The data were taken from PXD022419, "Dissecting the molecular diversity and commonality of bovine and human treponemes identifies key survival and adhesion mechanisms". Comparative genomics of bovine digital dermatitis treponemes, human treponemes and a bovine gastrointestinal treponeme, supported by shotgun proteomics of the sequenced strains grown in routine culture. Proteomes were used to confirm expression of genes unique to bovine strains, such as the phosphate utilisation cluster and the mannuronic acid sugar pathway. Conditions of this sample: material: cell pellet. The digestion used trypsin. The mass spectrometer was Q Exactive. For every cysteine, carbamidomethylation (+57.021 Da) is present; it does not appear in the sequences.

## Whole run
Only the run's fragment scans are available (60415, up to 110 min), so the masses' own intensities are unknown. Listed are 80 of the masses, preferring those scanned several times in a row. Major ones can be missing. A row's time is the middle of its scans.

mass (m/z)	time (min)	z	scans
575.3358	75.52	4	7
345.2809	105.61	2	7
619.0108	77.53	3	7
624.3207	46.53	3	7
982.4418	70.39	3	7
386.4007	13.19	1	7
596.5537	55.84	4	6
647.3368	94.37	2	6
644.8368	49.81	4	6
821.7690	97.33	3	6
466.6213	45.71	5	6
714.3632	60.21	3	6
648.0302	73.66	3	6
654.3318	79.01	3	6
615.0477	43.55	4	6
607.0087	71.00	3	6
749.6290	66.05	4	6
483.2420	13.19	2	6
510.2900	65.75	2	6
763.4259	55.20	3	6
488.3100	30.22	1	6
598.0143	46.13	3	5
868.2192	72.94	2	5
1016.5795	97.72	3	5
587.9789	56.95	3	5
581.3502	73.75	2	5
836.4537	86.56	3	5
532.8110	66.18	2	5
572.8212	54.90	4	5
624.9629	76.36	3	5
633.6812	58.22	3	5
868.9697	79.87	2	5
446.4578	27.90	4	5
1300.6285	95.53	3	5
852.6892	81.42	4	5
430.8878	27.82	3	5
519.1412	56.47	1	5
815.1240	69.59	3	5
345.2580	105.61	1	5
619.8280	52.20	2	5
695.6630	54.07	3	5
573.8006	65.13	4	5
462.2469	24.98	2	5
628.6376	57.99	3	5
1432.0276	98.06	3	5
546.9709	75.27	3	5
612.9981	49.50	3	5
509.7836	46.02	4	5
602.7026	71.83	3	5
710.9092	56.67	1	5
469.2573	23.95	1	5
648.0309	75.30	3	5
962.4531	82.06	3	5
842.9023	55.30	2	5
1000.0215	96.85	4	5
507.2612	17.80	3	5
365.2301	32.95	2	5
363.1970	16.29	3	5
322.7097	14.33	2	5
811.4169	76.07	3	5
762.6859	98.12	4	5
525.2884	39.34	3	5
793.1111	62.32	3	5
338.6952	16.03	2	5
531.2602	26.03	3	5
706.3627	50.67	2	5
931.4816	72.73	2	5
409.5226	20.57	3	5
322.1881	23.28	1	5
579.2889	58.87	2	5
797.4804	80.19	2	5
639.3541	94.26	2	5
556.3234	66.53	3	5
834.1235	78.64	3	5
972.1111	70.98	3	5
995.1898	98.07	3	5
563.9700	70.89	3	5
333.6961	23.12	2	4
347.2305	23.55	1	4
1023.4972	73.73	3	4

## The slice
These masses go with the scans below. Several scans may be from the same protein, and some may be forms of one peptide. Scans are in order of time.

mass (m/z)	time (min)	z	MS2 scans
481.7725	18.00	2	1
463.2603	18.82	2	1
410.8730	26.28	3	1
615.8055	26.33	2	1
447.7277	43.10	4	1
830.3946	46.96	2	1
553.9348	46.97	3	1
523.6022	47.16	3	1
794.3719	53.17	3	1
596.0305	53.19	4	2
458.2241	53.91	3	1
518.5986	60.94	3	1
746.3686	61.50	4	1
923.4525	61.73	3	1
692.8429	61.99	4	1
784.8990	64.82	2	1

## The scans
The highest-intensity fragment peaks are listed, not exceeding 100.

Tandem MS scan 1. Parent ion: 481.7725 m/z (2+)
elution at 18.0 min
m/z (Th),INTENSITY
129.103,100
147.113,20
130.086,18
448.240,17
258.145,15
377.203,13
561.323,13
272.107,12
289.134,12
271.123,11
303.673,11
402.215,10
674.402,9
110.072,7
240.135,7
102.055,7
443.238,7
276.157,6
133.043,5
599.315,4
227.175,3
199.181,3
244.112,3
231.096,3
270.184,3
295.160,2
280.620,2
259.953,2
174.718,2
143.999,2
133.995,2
Proposed sequence: CKIIATEK (confidence 0.99)
Source protein: FprA family A-type flavoprotein (FUT82_13570, A0A0B7GWN0, Treponema phagedenis)
Interpreted peaks:
| m/z | ion |
|---|---|
| 102.055 | immonium E |
| 129.103 | y1-H2O |
| 130.086 | y1-NH3 |
| 133.043 | a1 |
| 147.113 | y1 |
| 199.181 | internal-II-CO |
| 227.175 | internal-II |
| 231.096 | internal-TE |
| 258.145 | y2-H2O |
| 271.123 | b2-H2O |
| 272.107 | b2-NH3 |
| 276.157 | y2 |
| 289.134 | b2 |
| 377.203 | y3 |
| 402.215 | b3 |
| 448.240 | y4 |
| 561.323 | y5 |
| 674.402 | y6 |

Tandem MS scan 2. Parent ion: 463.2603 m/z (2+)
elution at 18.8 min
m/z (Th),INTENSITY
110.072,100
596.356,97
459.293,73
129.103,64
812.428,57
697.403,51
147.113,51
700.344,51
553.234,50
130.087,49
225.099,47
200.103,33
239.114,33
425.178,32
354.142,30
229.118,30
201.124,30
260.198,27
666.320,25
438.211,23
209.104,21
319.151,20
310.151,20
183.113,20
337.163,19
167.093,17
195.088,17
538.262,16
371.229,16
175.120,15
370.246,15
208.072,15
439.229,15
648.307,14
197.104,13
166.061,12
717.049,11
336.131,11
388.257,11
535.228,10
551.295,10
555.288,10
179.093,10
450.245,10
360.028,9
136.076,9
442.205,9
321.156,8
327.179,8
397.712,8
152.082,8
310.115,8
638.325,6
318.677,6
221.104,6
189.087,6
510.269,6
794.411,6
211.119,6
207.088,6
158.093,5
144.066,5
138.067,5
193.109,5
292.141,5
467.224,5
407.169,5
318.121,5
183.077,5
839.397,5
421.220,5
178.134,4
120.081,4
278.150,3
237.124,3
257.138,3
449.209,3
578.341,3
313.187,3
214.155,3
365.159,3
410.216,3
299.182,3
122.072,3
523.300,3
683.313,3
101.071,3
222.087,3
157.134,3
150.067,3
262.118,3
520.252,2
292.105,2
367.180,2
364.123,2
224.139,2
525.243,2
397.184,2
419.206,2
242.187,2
Proposed sequence: IDTHAQIK (confidence 0.99)
Source protein: FprA family A-type flavoprotein (FUT82_13570, A0A0B7GWN0, Treponema phagedenis)
Interpreted peaks:
| m/z | ion |
|---|---|
| 101.071 | immonium Q |
| 110.072 | immonium H |
| 129.103 | y1-H2O |
| 130.087 | y1-NH3 |
| 147.113 | y1 |
| 200.103 | internal-AQ |
| 201.124 | a2 |
| 209.104 | internal-HA |
| 211.119 | internal-TH-CO |
| 221.104 | internal-TH-H2O |
| 229.118 | b2 |
| 239.114 | internal-TH |
| 242.187 | y2-H2O |
| 260.198 | y2 |
| 292.141 | internal-THA-H2O |
| 310.151 | internal-THA |
| 313.187 | internal-AQI |
| 336.131 | internal-DTH-H2O |
| 337.163 | internal-HAQ |
| 354.142 | internal-DTH |
| 370.246 | y3-H2O |
| 371.229 | y3-NH3 |
| 388.257 | y3 |
| 397.712 | y7-H2O++ |
| 425.178 | internal-DTHA |
| 438.211 | internal-THAQ |
| 439.229 | a4 |
| 449.209 | b4-H2O |
| 450.245 | internal-HAQI |
| 459.293 | y4 |
| 467.224 | b4 |
| 510.269 | a5 |
| 520.252 | b5-H2O |
| 538.262 | b5 |
| 596.356 | y5 |
| 638.325 | a6 |
| 648.307 | b6-H2O |
| 666.320 | b6 |
| 697.403 | y6 |
| 794.411 | y7-H2O |
| 812.428 | y7 |

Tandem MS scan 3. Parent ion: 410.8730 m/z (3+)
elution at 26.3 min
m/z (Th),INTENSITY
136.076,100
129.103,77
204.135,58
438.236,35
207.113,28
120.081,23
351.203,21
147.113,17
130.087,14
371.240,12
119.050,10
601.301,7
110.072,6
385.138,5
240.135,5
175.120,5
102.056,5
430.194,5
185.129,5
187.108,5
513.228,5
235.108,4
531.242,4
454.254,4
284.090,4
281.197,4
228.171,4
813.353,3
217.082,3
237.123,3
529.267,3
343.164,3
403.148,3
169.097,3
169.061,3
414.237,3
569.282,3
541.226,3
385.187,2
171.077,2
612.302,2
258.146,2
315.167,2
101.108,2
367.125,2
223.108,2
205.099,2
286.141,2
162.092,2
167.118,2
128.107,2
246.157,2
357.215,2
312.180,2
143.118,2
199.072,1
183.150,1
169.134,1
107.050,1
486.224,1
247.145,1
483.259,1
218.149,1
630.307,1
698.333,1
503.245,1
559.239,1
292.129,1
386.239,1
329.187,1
Proposed sequence: VKEGDTYSFGK (confidence 0.99)
Source protein: FprA family A-type flavoprotein (FUT82_13570, A0A0B7GWN0, Treponema phagedenis)
Interpreted peaks:
| m/z | ion |
|---|---|
| 101.108 | immonium K |
| 102.056 | immonium E |
| 120.081 | immonium F |
| 129.103 | y1-H2O |
| 130.087 | y1-NH3 |
| 136.076 | immonium Y |
| 147.113 | y1 |
| 187.108 | y2-NH3 |
| 199.072 | internal-DT-H2O |
| 204.135 | y2 |
| 205.099 | internal-FG |
| 207.113 | internal-SF-CO |
| 217.082 | internal-DT |
| 228.171 | b2 |
| 235.108 | internal-SF |
| 240.135 | internal-KE-H2O |
| 258.146 | internal-KE |
| 292.129 | internal-SFG |
| 315.167 | internal-KEG |
| 343.164 | y6-NH3++ |
| 351.203 | y3 |
| 357.215 | b3 |
| 386.239 | a4 |
| 403.148 | internal-EGDT |
| 414.237 | b4 |
| 430.194 | internal-KEGD |
| 438.236 | y4 |
| 529.267 | b5 |
| 601.301 | y5 |
| 612.302 | b6-H2O |
| 630.307 | b6 |

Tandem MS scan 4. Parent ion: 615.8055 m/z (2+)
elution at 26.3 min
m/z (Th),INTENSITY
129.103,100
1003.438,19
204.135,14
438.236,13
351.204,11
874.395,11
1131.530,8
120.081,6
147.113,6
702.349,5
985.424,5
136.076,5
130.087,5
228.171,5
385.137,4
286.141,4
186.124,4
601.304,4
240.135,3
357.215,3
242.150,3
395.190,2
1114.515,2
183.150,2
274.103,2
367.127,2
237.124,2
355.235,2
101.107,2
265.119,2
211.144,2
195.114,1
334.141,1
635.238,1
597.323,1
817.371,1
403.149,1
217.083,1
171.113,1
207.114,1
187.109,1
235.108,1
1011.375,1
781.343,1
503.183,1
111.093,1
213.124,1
The same neutral mass as scan 3, at another charge and at about the same time. Recurring here: that scan's b2, b3, y1, y2, y3, y4 and y5.
Proposed sequence: VKEGDTYSFGK (confidence 0.99)
Source protein: FprA family A-type flavoprotein (FUT82_13570, A0A0B7GWN0, Treponema phagedenis)
Interpreted peaks:
| m/z | ion |
|---|---|
| 101.107 | immonium K |
| 120.081 | immonium F |
| 129.103 | y1-H2O |
| 130.087 | y1-NH3 |
| 136.076 | immonium Y |
| 147.113 | y1 |
| 186.124 | y2-H2O |
| 187.109 | y2-NH3 |
| 204.135 | y2 |
| 207.114 | internal-SF-CO |
| 211.144 | b2-NH3 |
| 217.083 | internal-DT |
| 228.171 | b2 |
| 235.108 | internal-SF |
| 237.124 | internal-TY-CO |
| 265.119 | internal-TY |
| 274.103 | internal-GDT |
| 351.204 | y3 |
| 357.215 | b3 |
| 403.149 | internal-EGDT |
| 438.236 | y4 |
| 601.304 | y5 |
| 702.349 | y6 |
| 817.371 | y7 |
| 874.395 | y8 |
| 985.424 | y9-H2O |
| 1003.438 | y9 |
| 1114.515 | y10-NH3 |
| 1131.530 | y10 |

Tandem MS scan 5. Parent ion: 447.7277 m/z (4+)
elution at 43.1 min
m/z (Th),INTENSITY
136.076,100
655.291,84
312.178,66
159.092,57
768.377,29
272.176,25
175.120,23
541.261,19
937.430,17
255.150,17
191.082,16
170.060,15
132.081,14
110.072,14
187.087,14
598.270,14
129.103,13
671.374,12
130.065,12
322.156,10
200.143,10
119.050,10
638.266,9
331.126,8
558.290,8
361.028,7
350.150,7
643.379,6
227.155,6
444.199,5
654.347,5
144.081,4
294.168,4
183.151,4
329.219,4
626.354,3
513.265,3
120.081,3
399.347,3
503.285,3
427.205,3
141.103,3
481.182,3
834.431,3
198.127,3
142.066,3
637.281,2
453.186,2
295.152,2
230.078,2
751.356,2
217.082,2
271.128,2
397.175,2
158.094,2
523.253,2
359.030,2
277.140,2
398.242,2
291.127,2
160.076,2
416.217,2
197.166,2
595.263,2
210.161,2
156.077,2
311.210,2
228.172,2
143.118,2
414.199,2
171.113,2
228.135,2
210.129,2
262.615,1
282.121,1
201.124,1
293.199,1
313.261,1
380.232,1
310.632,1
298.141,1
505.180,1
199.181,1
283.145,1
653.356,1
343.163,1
Proposed sequence: KVTDNLYWIGGNDHR (confidence 0.99)
Source protein: FprA family A-type flavoprotein (FUT82_13570, A0A0B7GWN0, Treponema phagedenis)
Interpreted peaks:
| m/z | ion |
|---|---|
| 110.072 | immonium H |
| 136.076 | immonium Y |
| 143.118 | internal-IG-CO |
| 158.094 | y1-NH3 |
| 159.092 | immonium W |
| 171.113 | internal-IG |
| 175.120 | y1 |
| 201.124 | internal-VT |
| 210.161 | b2-H2O |
| 217.082 | internal-TD |
| 228.135 | internal-NL |
| 228.172 | b2 |
| 230.078 | internal-DN |
| 262.615 | y4-NH3++ |
| 271.128 | y4++ |
| 291.127 | y5-NH3++ |
| 294.168 | y2-H2O |
| 295.152 | y2-NH3 |
| 311.210 | b3-H2O |
| 312.178 | y2 |
| 322.156 | internal-YW-CO |
| 329.219 | b3 |
| 331.126 | internal-TDN |
| 343.163 | internal-DNL |
| 350.150 | internal-YW |
| 427.205 | y3 |
| 541.261 | b5-NH3 |
| 558.290 | b5 |
| 598.270 | y5 |
| 637.281 | y6-H2O |
| 638.266 | y6-NH3 |
| 643.379 | a6 |
| 654.347 | b6-NH3 |
| 655.291 | y6 |
| 671.374 | b6 |
| 751.356 | y7-NH3 |
| 768.377 | y7 |
| 834.431 | b7 |
| 937.430 | y8-NH3 |

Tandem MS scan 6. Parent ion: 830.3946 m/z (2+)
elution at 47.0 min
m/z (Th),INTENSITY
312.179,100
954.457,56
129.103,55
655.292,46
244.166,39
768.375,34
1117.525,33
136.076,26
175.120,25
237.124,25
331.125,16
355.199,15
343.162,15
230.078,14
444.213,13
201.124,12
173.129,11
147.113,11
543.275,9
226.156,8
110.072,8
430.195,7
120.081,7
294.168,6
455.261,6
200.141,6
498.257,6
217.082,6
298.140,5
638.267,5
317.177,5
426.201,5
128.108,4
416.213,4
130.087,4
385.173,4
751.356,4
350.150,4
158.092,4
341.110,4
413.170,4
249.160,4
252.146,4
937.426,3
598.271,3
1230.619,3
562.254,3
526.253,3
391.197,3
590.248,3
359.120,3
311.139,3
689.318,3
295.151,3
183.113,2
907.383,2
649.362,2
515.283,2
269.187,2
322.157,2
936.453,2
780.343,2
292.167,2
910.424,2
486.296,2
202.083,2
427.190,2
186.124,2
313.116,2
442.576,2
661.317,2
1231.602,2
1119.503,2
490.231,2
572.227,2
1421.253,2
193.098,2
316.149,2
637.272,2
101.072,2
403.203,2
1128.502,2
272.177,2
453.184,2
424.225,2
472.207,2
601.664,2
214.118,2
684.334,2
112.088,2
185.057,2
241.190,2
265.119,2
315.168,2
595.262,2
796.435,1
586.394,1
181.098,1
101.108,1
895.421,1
Relative to scan 5, this peptide measures about 128.11 Da lighter. Recurring here: that scan's y1, y2, y5, y6 and y7. Moved by the same mass: scan 5's b5 to 430.195 (b4 here), b6 to 543.275 (b5 here).
Proposed sequence: VTDNLYWIGGNDHR (confidence 0.90)
Source protein: FprA family A-type flavoprotein (FUT82_13570, A0A0B7GWN0, Treponema phagedenis)
Interpreted peaks:
| m/z | ion |
|---|---|
| 110.072 | immonium H |
| 112.088 | immonium R-NH3 |
| 136.076 | immonium Y |
| 158.092 | y1-NH3 |
| 173.129 | a2 |
| 175.120 | y1 |
| 183.113 | b2-H2O |
| 201.124 | b2 |
| 202.083 | internal-DN-CO |
| 217.082 | internal-TD |
| 230.078 | internal-DN |
| 294.168 | y2-H2O |
| 295.151 | y2-NH3 |
| 298.140 | b3-H2O |
| 312.179 | y2 |
| 313.116 | internal-TDN-H2O |
| 316.149 | b3 |
| 322.157 | internal-YW-CO |
| 331.125 | internal-TDN |
| 343.162 | internal-DNL |
| 350.150 | internal-YW |
| 391.197 | internal-NLY |
| 413.170 | b4-NH3 |
| 430.195 | b4 |
| 444.213 | internal-TDNL |
| 515.283 | a5 |
| 526.253 | b5-NH3 |
| 543.275 | b5 |
| 598.271 | y5 |
| 637.272 | y6-H2O |
| 638.267 | y6-NH3 |
| 655.292 | y6 |
| 689.318 | b6-NH3 |
| 751.356 | y7-NH3 |
| 768.375 | y7 |
| 936.453 | y8-H2O |
| 937.426 | y8-NH3 |
| 954.457 | y8 |
| 1117.525 | y9 |
| 1230.619 | y10 |

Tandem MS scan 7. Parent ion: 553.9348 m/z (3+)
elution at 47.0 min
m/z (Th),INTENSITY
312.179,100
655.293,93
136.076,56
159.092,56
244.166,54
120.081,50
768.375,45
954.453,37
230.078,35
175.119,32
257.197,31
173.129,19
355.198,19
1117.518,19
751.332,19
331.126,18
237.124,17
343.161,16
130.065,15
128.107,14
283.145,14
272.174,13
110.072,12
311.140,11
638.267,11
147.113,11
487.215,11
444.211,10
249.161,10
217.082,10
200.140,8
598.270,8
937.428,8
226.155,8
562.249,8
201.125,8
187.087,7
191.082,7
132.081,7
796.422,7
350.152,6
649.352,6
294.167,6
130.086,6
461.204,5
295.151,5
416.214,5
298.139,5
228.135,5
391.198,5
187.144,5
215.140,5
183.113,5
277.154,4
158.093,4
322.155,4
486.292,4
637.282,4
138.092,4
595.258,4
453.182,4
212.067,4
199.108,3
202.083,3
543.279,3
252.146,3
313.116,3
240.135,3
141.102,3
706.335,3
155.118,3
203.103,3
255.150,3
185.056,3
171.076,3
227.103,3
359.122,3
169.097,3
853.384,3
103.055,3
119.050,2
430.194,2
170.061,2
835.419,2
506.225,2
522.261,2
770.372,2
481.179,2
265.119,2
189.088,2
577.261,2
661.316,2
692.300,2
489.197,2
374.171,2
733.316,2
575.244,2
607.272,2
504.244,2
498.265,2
Same neutral mass as scan 6, in a different charge state and at about the same time. Shared peaks include that scan's b5, y1, y2, y5, y6, y7, y8 and y9.
Proposed sequence: VTDNLYWIGGNDHR (confidence 0.99)
Source protein: FprA family A-type flavoprotein (FUT82_13570, A0A0B7GWN0, Treponema phagedenis)
Interpreted peaks:
| m/z | ion |
|---|---|
| 110.072 | immonium H |
| 136.076 | immonium Y |
| 158.093 | y1-NH3 |
| 159.092 | immonium W |
| 173.129 | a2 |
| 175.119 | y1 |
| 183.113 | b2-H2O |
| 189.088 | internal-TD-CO |
| 200.140 | internal-NL-CO |
| 201.125 | b2 |
| 202.083 | internal-DN-CO |
| 217.082 | internal-TD |
| 228.135 | internal-NL |
| 230.078 | internal-DN |
| 249.161 | internal-LY-CO |
| 277.154 | internal-LY |
| 294.167 | y2-H2O |
| 295.151 | y2-NH3 |
| 298.139 | b3-H2O |
| 312.179 | y2 |
| 313.116 | internal-TDN-H2O |
| 322.155 | internal-YW-CO |
| 331.126 | internal-TDN |
| 343.161 | internal-DNL |
| 350.152 | internal-YW |
| 391.198 | internal-NLY |
| 430.194 | b4 |
| 444.211 | internal-TDNL |
| 506.225 | internal-DNLY |
| 543.279 | b5 |
| 598.270 | y5 |
| 637.282 | y6-H2O |
| 638.267 | y6-NH3 |
| 655.293 | y6 |
| 768.375 | y7 |
| 937.428 | y8-NH3 |
| 954.453 | y8 |
| 1117.518 | y9 |
Another precursor seems to contribute: TYKENDIFYIEPK (3+, m/z 553.95): y1 147.113, y2 244.166, b2 265.119, y4 486.292, b4 522.261, b6 751.332, y6 796.422

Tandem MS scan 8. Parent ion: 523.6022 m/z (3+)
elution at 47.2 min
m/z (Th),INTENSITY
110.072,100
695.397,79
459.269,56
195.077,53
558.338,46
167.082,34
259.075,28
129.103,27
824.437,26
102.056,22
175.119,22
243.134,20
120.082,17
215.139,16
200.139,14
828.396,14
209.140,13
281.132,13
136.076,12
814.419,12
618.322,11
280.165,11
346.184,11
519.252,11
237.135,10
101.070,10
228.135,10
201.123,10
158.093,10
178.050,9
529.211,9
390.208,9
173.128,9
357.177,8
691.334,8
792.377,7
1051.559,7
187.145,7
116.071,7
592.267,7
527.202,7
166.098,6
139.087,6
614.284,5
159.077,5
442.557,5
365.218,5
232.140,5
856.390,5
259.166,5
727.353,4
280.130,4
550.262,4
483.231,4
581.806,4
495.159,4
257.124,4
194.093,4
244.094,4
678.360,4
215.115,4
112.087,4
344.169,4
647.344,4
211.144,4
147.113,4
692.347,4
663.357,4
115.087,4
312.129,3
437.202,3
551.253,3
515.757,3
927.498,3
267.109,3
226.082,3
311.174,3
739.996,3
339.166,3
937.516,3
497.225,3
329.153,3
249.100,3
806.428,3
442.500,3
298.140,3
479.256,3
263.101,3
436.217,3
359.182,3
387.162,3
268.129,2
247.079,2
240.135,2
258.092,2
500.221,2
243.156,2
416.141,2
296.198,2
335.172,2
Proposed sequence: QM[+15.9949]LENLEHVLNGR (confidence 0.99)
Source protein: FprA family A-type flavoprotein (FUT82_13570, A0A0B7GWN0, Treponema phagedenis)
Interpreted peaks:
| m/z | ion |
|---|---|
| 101.070 | a1 |
| 102.056 | immonium E |
| 110.072 | immonium H |
| 112.087 | immonium R-NH3 |
| 158.093 | y1-NH3 |
| 175.119 | y1 |
| 200.139 | internal-NL-CO |
| 209.140 | internal-HV-CO |
| 215.115 | y2-NH3 |
| 215.139 | internal-LE-CO |
| 226.082 | internal-EN-H2O |
| 228.135 | internal-NL |
| 232.140 | y2 |
| 237.135 | internal-HV |
| 243.134 | internal-LE |
| 244.094 | internal-EN |
| 249.100 | internal-EH-H2O |
| 258.092 | b2-H2O |
| 259.075 | b2-NH3 |
| 267.109 | internal-EH |
| 329.153 | y3-NH3 |
| 339.166 | internal-LEN-H2O |
| 346.184 | y3 |
| 357.177 | internal-LEN |
| 459.269 | y4 |
| 497.225 | b8-H2O++ |
| 500.221 | b4-H2O |
| 558.338 | y5 |
| 581.806 | y10-H2O++ |
| 647.344 | y11++ |
| 678.360 | y6-NH3 |
| 695.397 | y6 |
| 727.353 | b6-H2O |
| 806.428 | y7-H2O |
| 824.437 | y7 |
| 856.390 | b7-H2O |
| 937.516 | y8 |
| 1051.559 | y9 |

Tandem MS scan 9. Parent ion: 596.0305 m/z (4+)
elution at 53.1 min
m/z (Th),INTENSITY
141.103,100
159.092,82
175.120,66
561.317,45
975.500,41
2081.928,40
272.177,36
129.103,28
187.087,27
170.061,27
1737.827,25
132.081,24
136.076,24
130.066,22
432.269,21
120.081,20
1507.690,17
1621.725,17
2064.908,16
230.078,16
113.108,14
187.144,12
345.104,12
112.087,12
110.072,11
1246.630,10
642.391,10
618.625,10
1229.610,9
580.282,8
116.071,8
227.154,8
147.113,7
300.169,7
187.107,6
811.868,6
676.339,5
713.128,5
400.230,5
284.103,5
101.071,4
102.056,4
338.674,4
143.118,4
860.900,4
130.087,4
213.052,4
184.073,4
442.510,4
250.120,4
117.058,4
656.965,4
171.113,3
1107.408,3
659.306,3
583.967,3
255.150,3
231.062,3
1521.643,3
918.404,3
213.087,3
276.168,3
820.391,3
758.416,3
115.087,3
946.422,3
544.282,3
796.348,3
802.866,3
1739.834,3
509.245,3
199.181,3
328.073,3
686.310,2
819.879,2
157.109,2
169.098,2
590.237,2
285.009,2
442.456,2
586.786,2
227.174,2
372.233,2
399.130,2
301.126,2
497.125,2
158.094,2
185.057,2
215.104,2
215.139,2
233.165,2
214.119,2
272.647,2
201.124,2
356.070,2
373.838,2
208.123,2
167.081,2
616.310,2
Proposed sequence: LWNDDVNYDRDWIDETRR (confidence 0.99)
Source protein: FprA family A-type flavoprotein (FUT82_13570, A0A0B7GWN0, Treponema phagedenis)
Interpreted peaks:
| m/z | ion |
|---|---|
| 102.056 | immonium E |
| 112.087 | immonium R-NH3 |
| 136.076 | immonium Y |
| 157.109 | y1-H2O |
| 158.094 | y1-NH3 |
| 159.092 | immonium W |
| 175.120 | y1 |
| 187.107 | internal-DV-CO |
| 208.123 | y3-NH3++ |
| 214.119 | internal-VN |
| 215.104 | internal-DV |
| 230.078 | internal-ND |
| 231.062 | internal-DD |
| 272.177 | a2 |
| 272.647 | y4-NH3++ |
| 300.169 | b2 |
| 338.674 | y5++ |
| 345.104 | internal-NDD |
| 432.269 | y3 |
| 544.282 | y4-NH3 |
| 561.317 | y4 |
| 659.306 | y5-NH3 |
| 676.339 | y5 |
| 819.879 | y12++ |
| 860.900 | y13-NH3++ |
| 918.404 | y14-NH3++ |
| 975.500 | y7 |
| 1229.610 | y9-NH3 |
| 1246.630 | y9 |
| 1507.690 | y11-NH3 |
| 1621.725 | y12-NH3 |
| 1737.827 | y13 |
| 2064.908 | y16-NH3 |
| 2081.928 | y16 |

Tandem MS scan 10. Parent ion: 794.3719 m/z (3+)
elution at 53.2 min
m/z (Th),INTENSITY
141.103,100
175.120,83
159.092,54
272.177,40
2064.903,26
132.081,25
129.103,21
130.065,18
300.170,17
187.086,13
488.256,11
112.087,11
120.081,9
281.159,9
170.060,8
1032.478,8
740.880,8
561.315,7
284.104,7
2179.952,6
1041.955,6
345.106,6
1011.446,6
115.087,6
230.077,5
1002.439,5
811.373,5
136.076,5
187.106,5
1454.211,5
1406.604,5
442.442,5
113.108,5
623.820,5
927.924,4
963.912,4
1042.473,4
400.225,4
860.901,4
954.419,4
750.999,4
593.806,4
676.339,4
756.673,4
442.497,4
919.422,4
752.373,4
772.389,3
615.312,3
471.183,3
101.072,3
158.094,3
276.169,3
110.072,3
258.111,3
Same neutral mass as scan 9, in a different charge state and at about the same time. The peaks in common include scan 9's b2, y1, y4 and y5.
Proposed sequence: LWNDDVNYDRDWIDETRR (confidence 0.90)
Source protein: FprA family A-type flavoprotein (FUT82_13570, A0A0B7GWN0, Treponema phagedenis)
Interpreted peaks:
| m/z | ion |
|---|---|
| 112.087 | immonium R-NH3 |
| 136.076 | immonium Y |
| 158.094 | y1-NH3 |
| 159.092 | immonium W |
| 175.120 | y1 |
| 230.077 | internal-ND |
| 272.177 | a2 |
| 281.159 | y4++ |
| 300.170 | b2 |
| 345.106 | internal-NDD |
| 488.256 | y7++ |
| 561.315 | y4 |
| 615.312 | y9-NH3++ |
| 623.820 | y9++ |
| 676.339 | y5 |
| 756.673 | y17+++ |
| 811.373 | y12-NH3++ |
| 860.901 | y13-NH3++ |
| 1002.439 | b8-H2O |
| 1406.604 | b11 |
| 2064.903 | y16-NH3 |

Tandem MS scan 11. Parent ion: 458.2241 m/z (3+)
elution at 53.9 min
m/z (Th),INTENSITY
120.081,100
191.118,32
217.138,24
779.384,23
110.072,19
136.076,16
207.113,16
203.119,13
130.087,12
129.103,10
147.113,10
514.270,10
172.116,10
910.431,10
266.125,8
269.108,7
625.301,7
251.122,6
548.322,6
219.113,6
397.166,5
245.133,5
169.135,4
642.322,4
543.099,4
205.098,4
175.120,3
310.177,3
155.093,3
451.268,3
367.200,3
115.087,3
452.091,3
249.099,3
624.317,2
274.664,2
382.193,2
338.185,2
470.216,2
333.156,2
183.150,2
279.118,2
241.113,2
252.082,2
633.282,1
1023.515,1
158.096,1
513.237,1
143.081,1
Proposed sequence: AFMLMHQFGYK (confidence 0.99)
Source protein: FprA family A-type flavoprotein (FUT82_13570, A0A0B7GWN0, Treponema phagedenis)
Interpreted peaks:
| m/z | ion |
|---|---|
| 110.072 | immonium H |
| 120.081 | immonium F |
| 129.103 | y1-H2O |
| 130.087 | y1-NH3 |
| 136.076 | immonium Y |
| 147.113 | y1 |
| 191.118 | a2 |
| 205.098 | internal-FG |
| 217.138 | internal-ML-CO |
| 219.113 | b2 |
| 241.113 | internal-MH-CO |
| 245.133 | internal-ML |
| 251.122 | internal-FM-CO |
| 266.125 | internal-HQ |
| 269.108 | internal-MH |
| 279.118 | internal-FM |
| 310.177 | y2 |
| 333.156 | internal-QFG |
| 367.200 | y3 |
| 382.193 | internal-LMH |
| 397.166 | internal-MHQ |
| 470.216 | internal-HQFG |
| 513.237 | internal-MLMH |
| 514.270 | y4 |
| 625.301 | y5-NH3 |
| 642.322 | y5 |
| 779.384 | y6 |
| 910.431 | y7 |
| 1023.515 | y8 |

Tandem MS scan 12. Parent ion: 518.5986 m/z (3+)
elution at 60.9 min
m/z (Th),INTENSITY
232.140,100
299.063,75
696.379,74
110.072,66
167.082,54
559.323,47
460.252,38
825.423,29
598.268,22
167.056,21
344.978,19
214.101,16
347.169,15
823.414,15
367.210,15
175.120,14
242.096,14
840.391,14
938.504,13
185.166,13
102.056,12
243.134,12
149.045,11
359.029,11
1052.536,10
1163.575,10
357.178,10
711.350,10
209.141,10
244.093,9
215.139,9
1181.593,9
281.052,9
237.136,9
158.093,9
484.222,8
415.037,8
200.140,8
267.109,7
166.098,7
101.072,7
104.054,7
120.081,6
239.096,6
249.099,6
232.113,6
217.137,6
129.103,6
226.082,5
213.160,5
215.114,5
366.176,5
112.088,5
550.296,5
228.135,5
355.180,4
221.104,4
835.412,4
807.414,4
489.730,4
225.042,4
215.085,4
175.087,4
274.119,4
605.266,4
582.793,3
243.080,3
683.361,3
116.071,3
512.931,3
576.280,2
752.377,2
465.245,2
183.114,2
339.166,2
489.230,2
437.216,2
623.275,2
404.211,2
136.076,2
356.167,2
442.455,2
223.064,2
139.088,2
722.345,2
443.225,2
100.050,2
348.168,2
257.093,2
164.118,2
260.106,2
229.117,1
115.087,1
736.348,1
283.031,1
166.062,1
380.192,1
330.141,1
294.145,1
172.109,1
Proposed sequence: QMLENLEHVLN[+0.9840]GR (confidence 0.99)
Source protein: FprA family A-type flavoprotein (FUT82_13570, A0A0B7GWN0, Treponema phagedenis)
Interpreted peaks:
| m/z | ion |
|---|---|
| 101.072 | a1 |
| 102.056 | immonium E |
| 104.054 | immonium M |
| 110.072 | immonium H |
| 112.088 | immonium R-NH3 |
| 158.093 | y1-NH3 |
| 175.120 | y1 |
| 185.166 | internal-VL-CO |
| 200.140 | internal-NL-CO |
| 209.141 | internal-HV-CO |
| 213.160 | internal-VL |
| 215.114 | y2-NH3 |
| 215.139 | internal-LE-CO |
| 226.082 | internal-EN-H2O |
| 228.135 | internal-NL |
| 229.117 | internal-LN[+0.9840] |
| 232.113 | a2 |
| 232.140 | y2 |
| 237.136 | internal-HV |
| 242.096 | b2-H2O |
| 243.080 | b2-NH3 |
| 243.134 | internal-LE |
| 244.093 | internal-EN |
| 249.099 | internal-EH-H2O |
| 260.106 | b2 |
| 267.109 | internal-EH |
| 330.141 | y3-NH3 |
| 339.166 | internal-LEN-H2O |
| 347.169 | y3 |
| 348.168 | internal-EHV-H2O |
| 355.180 | b3-H2O |
| 356.167 | b3-NH3 |
| 357.178 | internal-LEN |
| 366.176 | internal-EHV |
| 380.192 | internal-LEH |
| 404.211 | y7-H2O++ |
| 443.225 | y4-NH3 |
| 460.252 | y4 |
| 465.245 | internal-HVLN[+0.9840] |
| 484.222 | b4-H2O |
| 489.230 | b8-H2O++ |
| 559.323 | y5 |
| 582.793 | y10-NH3++ |
| 598.268 | b5-H2O |
| 696.379 | y6 |
| 711.350 | b6-H2O |
| 807.414 | y7-H2O |
| 825.423 | y7 |
| 840.391 | b7-H2O |
| 938.504 | y8 |
| 1163.575 | y10-H2O |
| 1181.593 | y10 |

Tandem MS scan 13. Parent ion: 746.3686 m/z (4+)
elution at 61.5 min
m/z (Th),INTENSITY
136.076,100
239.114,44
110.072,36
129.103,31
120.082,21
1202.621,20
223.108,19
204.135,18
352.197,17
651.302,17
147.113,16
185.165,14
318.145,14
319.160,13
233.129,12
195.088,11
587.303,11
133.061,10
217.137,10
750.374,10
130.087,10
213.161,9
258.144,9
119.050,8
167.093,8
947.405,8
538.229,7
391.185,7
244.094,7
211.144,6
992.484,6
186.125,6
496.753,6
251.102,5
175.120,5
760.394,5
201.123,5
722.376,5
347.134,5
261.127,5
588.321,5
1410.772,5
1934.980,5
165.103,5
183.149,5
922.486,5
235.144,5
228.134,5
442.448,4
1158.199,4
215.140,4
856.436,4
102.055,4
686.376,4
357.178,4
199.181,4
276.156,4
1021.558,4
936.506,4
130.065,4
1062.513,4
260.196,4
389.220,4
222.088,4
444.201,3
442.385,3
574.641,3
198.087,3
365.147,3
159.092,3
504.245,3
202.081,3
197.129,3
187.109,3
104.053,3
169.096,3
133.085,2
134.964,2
Proposed sequence: THLFENIHPIPYGVSYNSYVLM[+15.9949]DEK (confidence 0.90)
Source protein: FprA family A-type flavoprotein (FUT82_13570, A0A0B7GWN0, Treponema phagedenis)
Interpreted peaks:
| m/z | ion |
|---|---|
| 102.055 | immonium E |
| 104.053 | immonium M |
| 110.072 | immonium H |
| 120.082 | immonium F |
| 129.103 | y1-H2O |
| 130.087 | y1-NH3 |
| 136.076 | immonium Y |
| 147.113 | y1 |
| 169.096 | internal-VS-H2O |
| 183.149 | internal-PI-CO |
| 185.165 | internal-VL-CO |
| 187.109 | internal-VS |
| 202.081 | internal-NS |
| 211.144 | internal-PI |
| 213.161 | internal-VL |
| 223.108 | internal-SY-CO |
| 228.134 | internal-NI |
| 239.114 | b2 |
| 244.094 | internal-EN |
| 251.102 | internal-SY |
| 258.144 | y2-H2O |
| 261.127 | internal-LM[+15.9949] |
| 276.156 | y2 |
| 318.145 | internal-PYG |
| 347.134 | internal-SYN-H2O |
| 352.197 | b3 |
| 357.178 | internal-ENI |
| 365.147 | internal-SYN |
| 391.185 | y3 |
| 496.753 | b8++ |
| 504.245 | internal-LFEN |
| 587.303 | y5-CH4SO |
| 651.302 | y5 |
| 686.376 | y6-CH4SO |
| 750.374 | y6 |
| 760.394 | b13++ |
| 992.484 | b8 |
| 1202.621 | b10 |

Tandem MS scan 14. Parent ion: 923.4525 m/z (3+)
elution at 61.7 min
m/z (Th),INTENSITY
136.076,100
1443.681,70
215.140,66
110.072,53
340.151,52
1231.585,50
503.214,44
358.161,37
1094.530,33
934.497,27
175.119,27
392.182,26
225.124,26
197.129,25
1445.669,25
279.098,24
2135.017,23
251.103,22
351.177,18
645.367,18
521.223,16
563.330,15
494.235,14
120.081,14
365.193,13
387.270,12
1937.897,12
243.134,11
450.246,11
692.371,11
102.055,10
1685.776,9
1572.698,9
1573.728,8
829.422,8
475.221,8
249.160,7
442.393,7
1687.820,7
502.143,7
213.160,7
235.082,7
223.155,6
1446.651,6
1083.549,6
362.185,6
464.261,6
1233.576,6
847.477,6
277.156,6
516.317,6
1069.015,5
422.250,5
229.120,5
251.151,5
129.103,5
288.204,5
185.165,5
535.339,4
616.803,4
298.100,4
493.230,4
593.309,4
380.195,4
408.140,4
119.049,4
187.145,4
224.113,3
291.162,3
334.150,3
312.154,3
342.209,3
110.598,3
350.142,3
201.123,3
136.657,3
Proposed sequence: ELDYIVVNHLEPDHCSSMIEVLR (confidence 0.99)
Source protein: FprA family A-type flavoprotein (FUT82_13570, A0A0B7GWN0, Treponema phagedenis)
Interpreted peaks:
| m/z | ion |
|---|---|
| 102.055 | a1 |
| 110.072 | immonium H |
| 136.076 | immonium Y |
| 175.119 | y1 |
| 185.165 | internal-IV-CO |
| 201.123 | internal-LD-CO |
| 213.160 | internal-IV |
| 215.140 | a2 |
| 223.155 | internal-HL-CO |
| 225.124 | b2-H2O |
| 229.120 | internal-LD |
| 243.134 | b2 |
| 249.160 | internal-YI-CO |
| 251.103 | internal-DY-CO |
| 251.151 | internal-HL |
| 277.156 | internal-YI |
| 279.098 | internal-DY |
| 288.204 | y2 |
| 340.151 | b3-H2O |
| 351.177 | internal-VNH |
| 358.161 | b3 |
| 362.185 | internal-HLE-H2O |
| 365.193 | internal-NHL |
| 380.195 | internal-HLE |
| 387.270 | y3 |
| 392.182 | internal-LDY |
| 450.246 | internal-VVNH |
| 464.261 | internal-VNHL |
| 493.230 | a4 |
| 494.235 | internal-NHLE |
| 503.214 | b4-H2O |
| 516.317 | y4 |
| 521.223 | b4 |
| 847.477 | y7 |
| 934.497 | y8 |
| 1083.549 | b9 |
| 1094.530 | y9 |
| 1231.585 | y10 |
| 1443.681 | y12 |
| 1572.698 | y13 |
| 1685.776 | y14 |
| 2135.017 | y18 |

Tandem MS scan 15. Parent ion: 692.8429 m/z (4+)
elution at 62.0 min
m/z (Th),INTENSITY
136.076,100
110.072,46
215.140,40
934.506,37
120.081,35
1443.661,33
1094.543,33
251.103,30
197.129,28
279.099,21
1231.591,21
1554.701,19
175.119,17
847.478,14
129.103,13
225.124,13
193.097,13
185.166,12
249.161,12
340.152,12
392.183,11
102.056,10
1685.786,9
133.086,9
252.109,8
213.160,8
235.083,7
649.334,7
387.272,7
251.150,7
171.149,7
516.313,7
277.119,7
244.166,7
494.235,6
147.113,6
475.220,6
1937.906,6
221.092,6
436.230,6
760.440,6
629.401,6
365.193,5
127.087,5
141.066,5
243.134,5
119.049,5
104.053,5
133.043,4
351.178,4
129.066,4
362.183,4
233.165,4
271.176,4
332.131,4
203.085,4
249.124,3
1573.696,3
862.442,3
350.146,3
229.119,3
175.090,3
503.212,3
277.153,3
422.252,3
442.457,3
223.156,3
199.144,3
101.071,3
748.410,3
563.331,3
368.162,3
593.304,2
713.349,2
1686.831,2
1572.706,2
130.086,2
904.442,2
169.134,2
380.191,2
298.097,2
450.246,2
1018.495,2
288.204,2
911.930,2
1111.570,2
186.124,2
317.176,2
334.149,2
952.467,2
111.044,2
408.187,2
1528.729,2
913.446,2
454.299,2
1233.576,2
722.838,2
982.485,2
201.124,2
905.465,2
Same neutral mass as scan 14, at another charge and at about the same time. Recurring here: that scan's y4, y7, y8, y9, y10, y12, y13 and y14.
Proposed sequence: ELDYIVVNHLEPDHCSSMIEVLR (confidence 0.99)
Source protein: FprA family A-type flavoprotein (FUT82_13570, A0A0B7GWN0, Treponema phagedenis)
Interpreted peaks:
| m/z | ion |
|---|---|
| 102.056 | a1 |
| 104.053 | immonium M |
| 110.072 | immonium H |
| 133.043 | immonium C(cam) |
| 136.076 | immonium Y |
| 171.149 | internal-VV-CO |
| 175.119 | y1 |
| 185.166 | internal-IV-CO |
| 199.144 | internal-VV |
| 201.124 | internal-LD-CO |
| 213.160 | internal-IV |
| 215.140 | a2 |
| 223.156 | internal-HL-CO |
| 225.124 | b2-H2O |
| 229.119 | internal-LD |
| 243.134 | b2 |
| 249.161 | internal-YI-CO |
| 251.103 | internal-DY-CO |
| 251.150 | internal-HL |
| 252.109 | internal-NH |
| 271.176 | y2-NH3 |
| 277.153 | internal-YI |
| 279.099 | internal-DY |
| 288.204 | y2 |
| 298.097 | internal-HC |
| 340.152 | b3-H2O |
| 350.146 | internal-PDH |
| 351.178 | internal-VNH |
| 362.183 | internal-HLE-H2O |
| 365.193 | internal-NHL |
| 380.191 | internal-HLE |
| 387.272 | y3 |
| 392.183 | internal-LDY |
| 450.246 | internal-VVNH |
| 494.235 | internal-NHLE |
| 503.212 | b4-H2O |
| 516.313 | y4 |
| 629.401 | y5 |
| 760.440 | y6 |
| 847.478 | y7 |
| 911.930 | y15++ |
| 934.506 | y8 |
| 1018.495 | y17++ |
| 1094.543 | y9 |
| 1231.591 | y10 |
| 1443.661 | y12 |
| 1554.701 | y13-H2O |
| 1572.706 | y13 |
| 1685.786 | y14 |

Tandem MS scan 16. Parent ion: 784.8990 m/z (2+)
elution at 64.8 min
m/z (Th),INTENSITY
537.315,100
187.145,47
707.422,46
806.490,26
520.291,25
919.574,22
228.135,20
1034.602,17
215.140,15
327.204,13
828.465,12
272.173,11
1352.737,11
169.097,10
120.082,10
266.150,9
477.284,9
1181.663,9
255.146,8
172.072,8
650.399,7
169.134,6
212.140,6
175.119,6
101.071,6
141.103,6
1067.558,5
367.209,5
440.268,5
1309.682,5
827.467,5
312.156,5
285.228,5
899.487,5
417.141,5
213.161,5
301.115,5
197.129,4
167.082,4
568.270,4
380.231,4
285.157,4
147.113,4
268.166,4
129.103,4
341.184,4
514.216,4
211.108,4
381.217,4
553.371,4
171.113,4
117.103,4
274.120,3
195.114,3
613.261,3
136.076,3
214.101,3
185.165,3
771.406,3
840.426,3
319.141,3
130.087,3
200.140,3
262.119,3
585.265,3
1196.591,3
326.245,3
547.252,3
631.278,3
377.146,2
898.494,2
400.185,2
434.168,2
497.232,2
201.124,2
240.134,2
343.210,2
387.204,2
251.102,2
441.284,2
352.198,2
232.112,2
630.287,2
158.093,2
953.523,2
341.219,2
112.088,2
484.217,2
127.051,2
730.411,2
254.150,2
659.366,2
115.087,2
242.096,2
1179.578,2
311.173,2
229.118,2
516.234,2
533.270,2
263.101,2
Proposed sequence: QMLENLEH[+15.9949]VLNGR (confidence 0.35)
Source protein: FprA family A-type flavoprotein (FUT82_13570, A0A0B7GWN0, Treponema phagedenis), if the peptide is right
Interpreted peaks:
| m/z | ion |
|---|---|
| 101.071 | a1 |
| 112.088 | immonium R-NH3 |
| 158.093 | y1-NH3 |
| 175.119 | y1 |
| 232.112 | a2 |
| 242.096 | b2-H2O |
| 484.217 | b4-H2O |
| 497.232 | b8-H2O++ |
| 547.252 | b9-NH3++ |
| 840.426 | y7 |
| 953.523 | y8 |
| 1067.558 | y9 |
| 1179.578 | y10-NH3 |
| 1196.591 | y10 |
| 1309.682 | y11 |

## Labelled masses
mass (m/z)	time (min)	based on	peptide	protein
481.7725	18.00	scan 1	CKIIATEK	FprA family A-type flavoprotein (A0A0B7GWN0)
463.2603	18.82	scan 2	IDTHAQIK	FprA family A-type flavoprotein (A0A0B7GWN0)
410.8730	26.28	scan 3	VKEGDTYSFGK	FprA family A-type flavoprotein (A0A0B7GWN0)
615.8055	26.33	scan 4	VKEGDTYSFGK	FprA family A-type flavoprotein (A0A0B7GWN0)
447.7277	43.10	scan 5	KVTDNLYWIGGNDHR	FprA family A-type flavoprotein (A0A0B7GWN0)
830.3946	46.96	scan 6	VTDNLYWIGGNDHR	FprA family A-type flavoprotein (A0A0B7GWN0)
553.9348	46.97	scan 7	VTDNLYWIGGNDHR	FprA family A-type flavoprotein (A0A0B7GWN0)
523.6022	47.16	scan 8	QM[+15.9949]LENLEHVLNGR	FprA family A-type flavoprotein (A0A0B7GWN0)
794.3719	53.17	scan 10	LWNDDVNYDRDWIDETRR	FprA family A-type flavoprotein (A0A0B7GWN0)
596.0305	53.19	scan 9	LWNDDVNYDRDWIDETRR	FprA family A-type flavoprotein (A0A0B7GWN0)
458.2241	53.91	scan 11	AFMLMHQFGYK	FprA family A-type flavoprotein (A0A0B7GWN0)
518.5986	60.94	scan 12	QMLENLEHVLN[+0.9840]GR	FprA family A-type flavoprotein (A0A0B7GWN0)
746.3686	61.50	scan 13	THLFENIHPIPYGVSYNSYVLM[+15.9949]DEK	FprA family A-type flavoprotein (A0A0B7GWN0)
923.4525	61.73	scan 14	ELDYIVVNHLEPDHCSSMIEVLR	FprA family A-type flavoprotein (A0A0B7GWN0)
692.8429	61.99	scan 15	ELDYIVVNHLEPDHCSSMIEVLR	FprA family A-type flavoprotein (A0A0B7GWN0)
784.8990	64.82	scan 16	QMLENLEH[+15.9949]VLNGR (only a guess)	FprA family A-type flavoprotein (A0A0B7GWN0), if the peptide is right

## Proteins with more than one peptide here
- Scans 1, 2, 3, 4, 5, 6, 7, 8, 9, 10, 11, 12, 13, 14 and 15: 10 peptides of FprA family A-type flavoprotein (FUT82_13570, A0A0B7GWN0, Treponema phagedenis). These scans cover residues 6-45, 59-94, 99-136 and 179-196 of its 407 residues. Scan 16 may belong here too.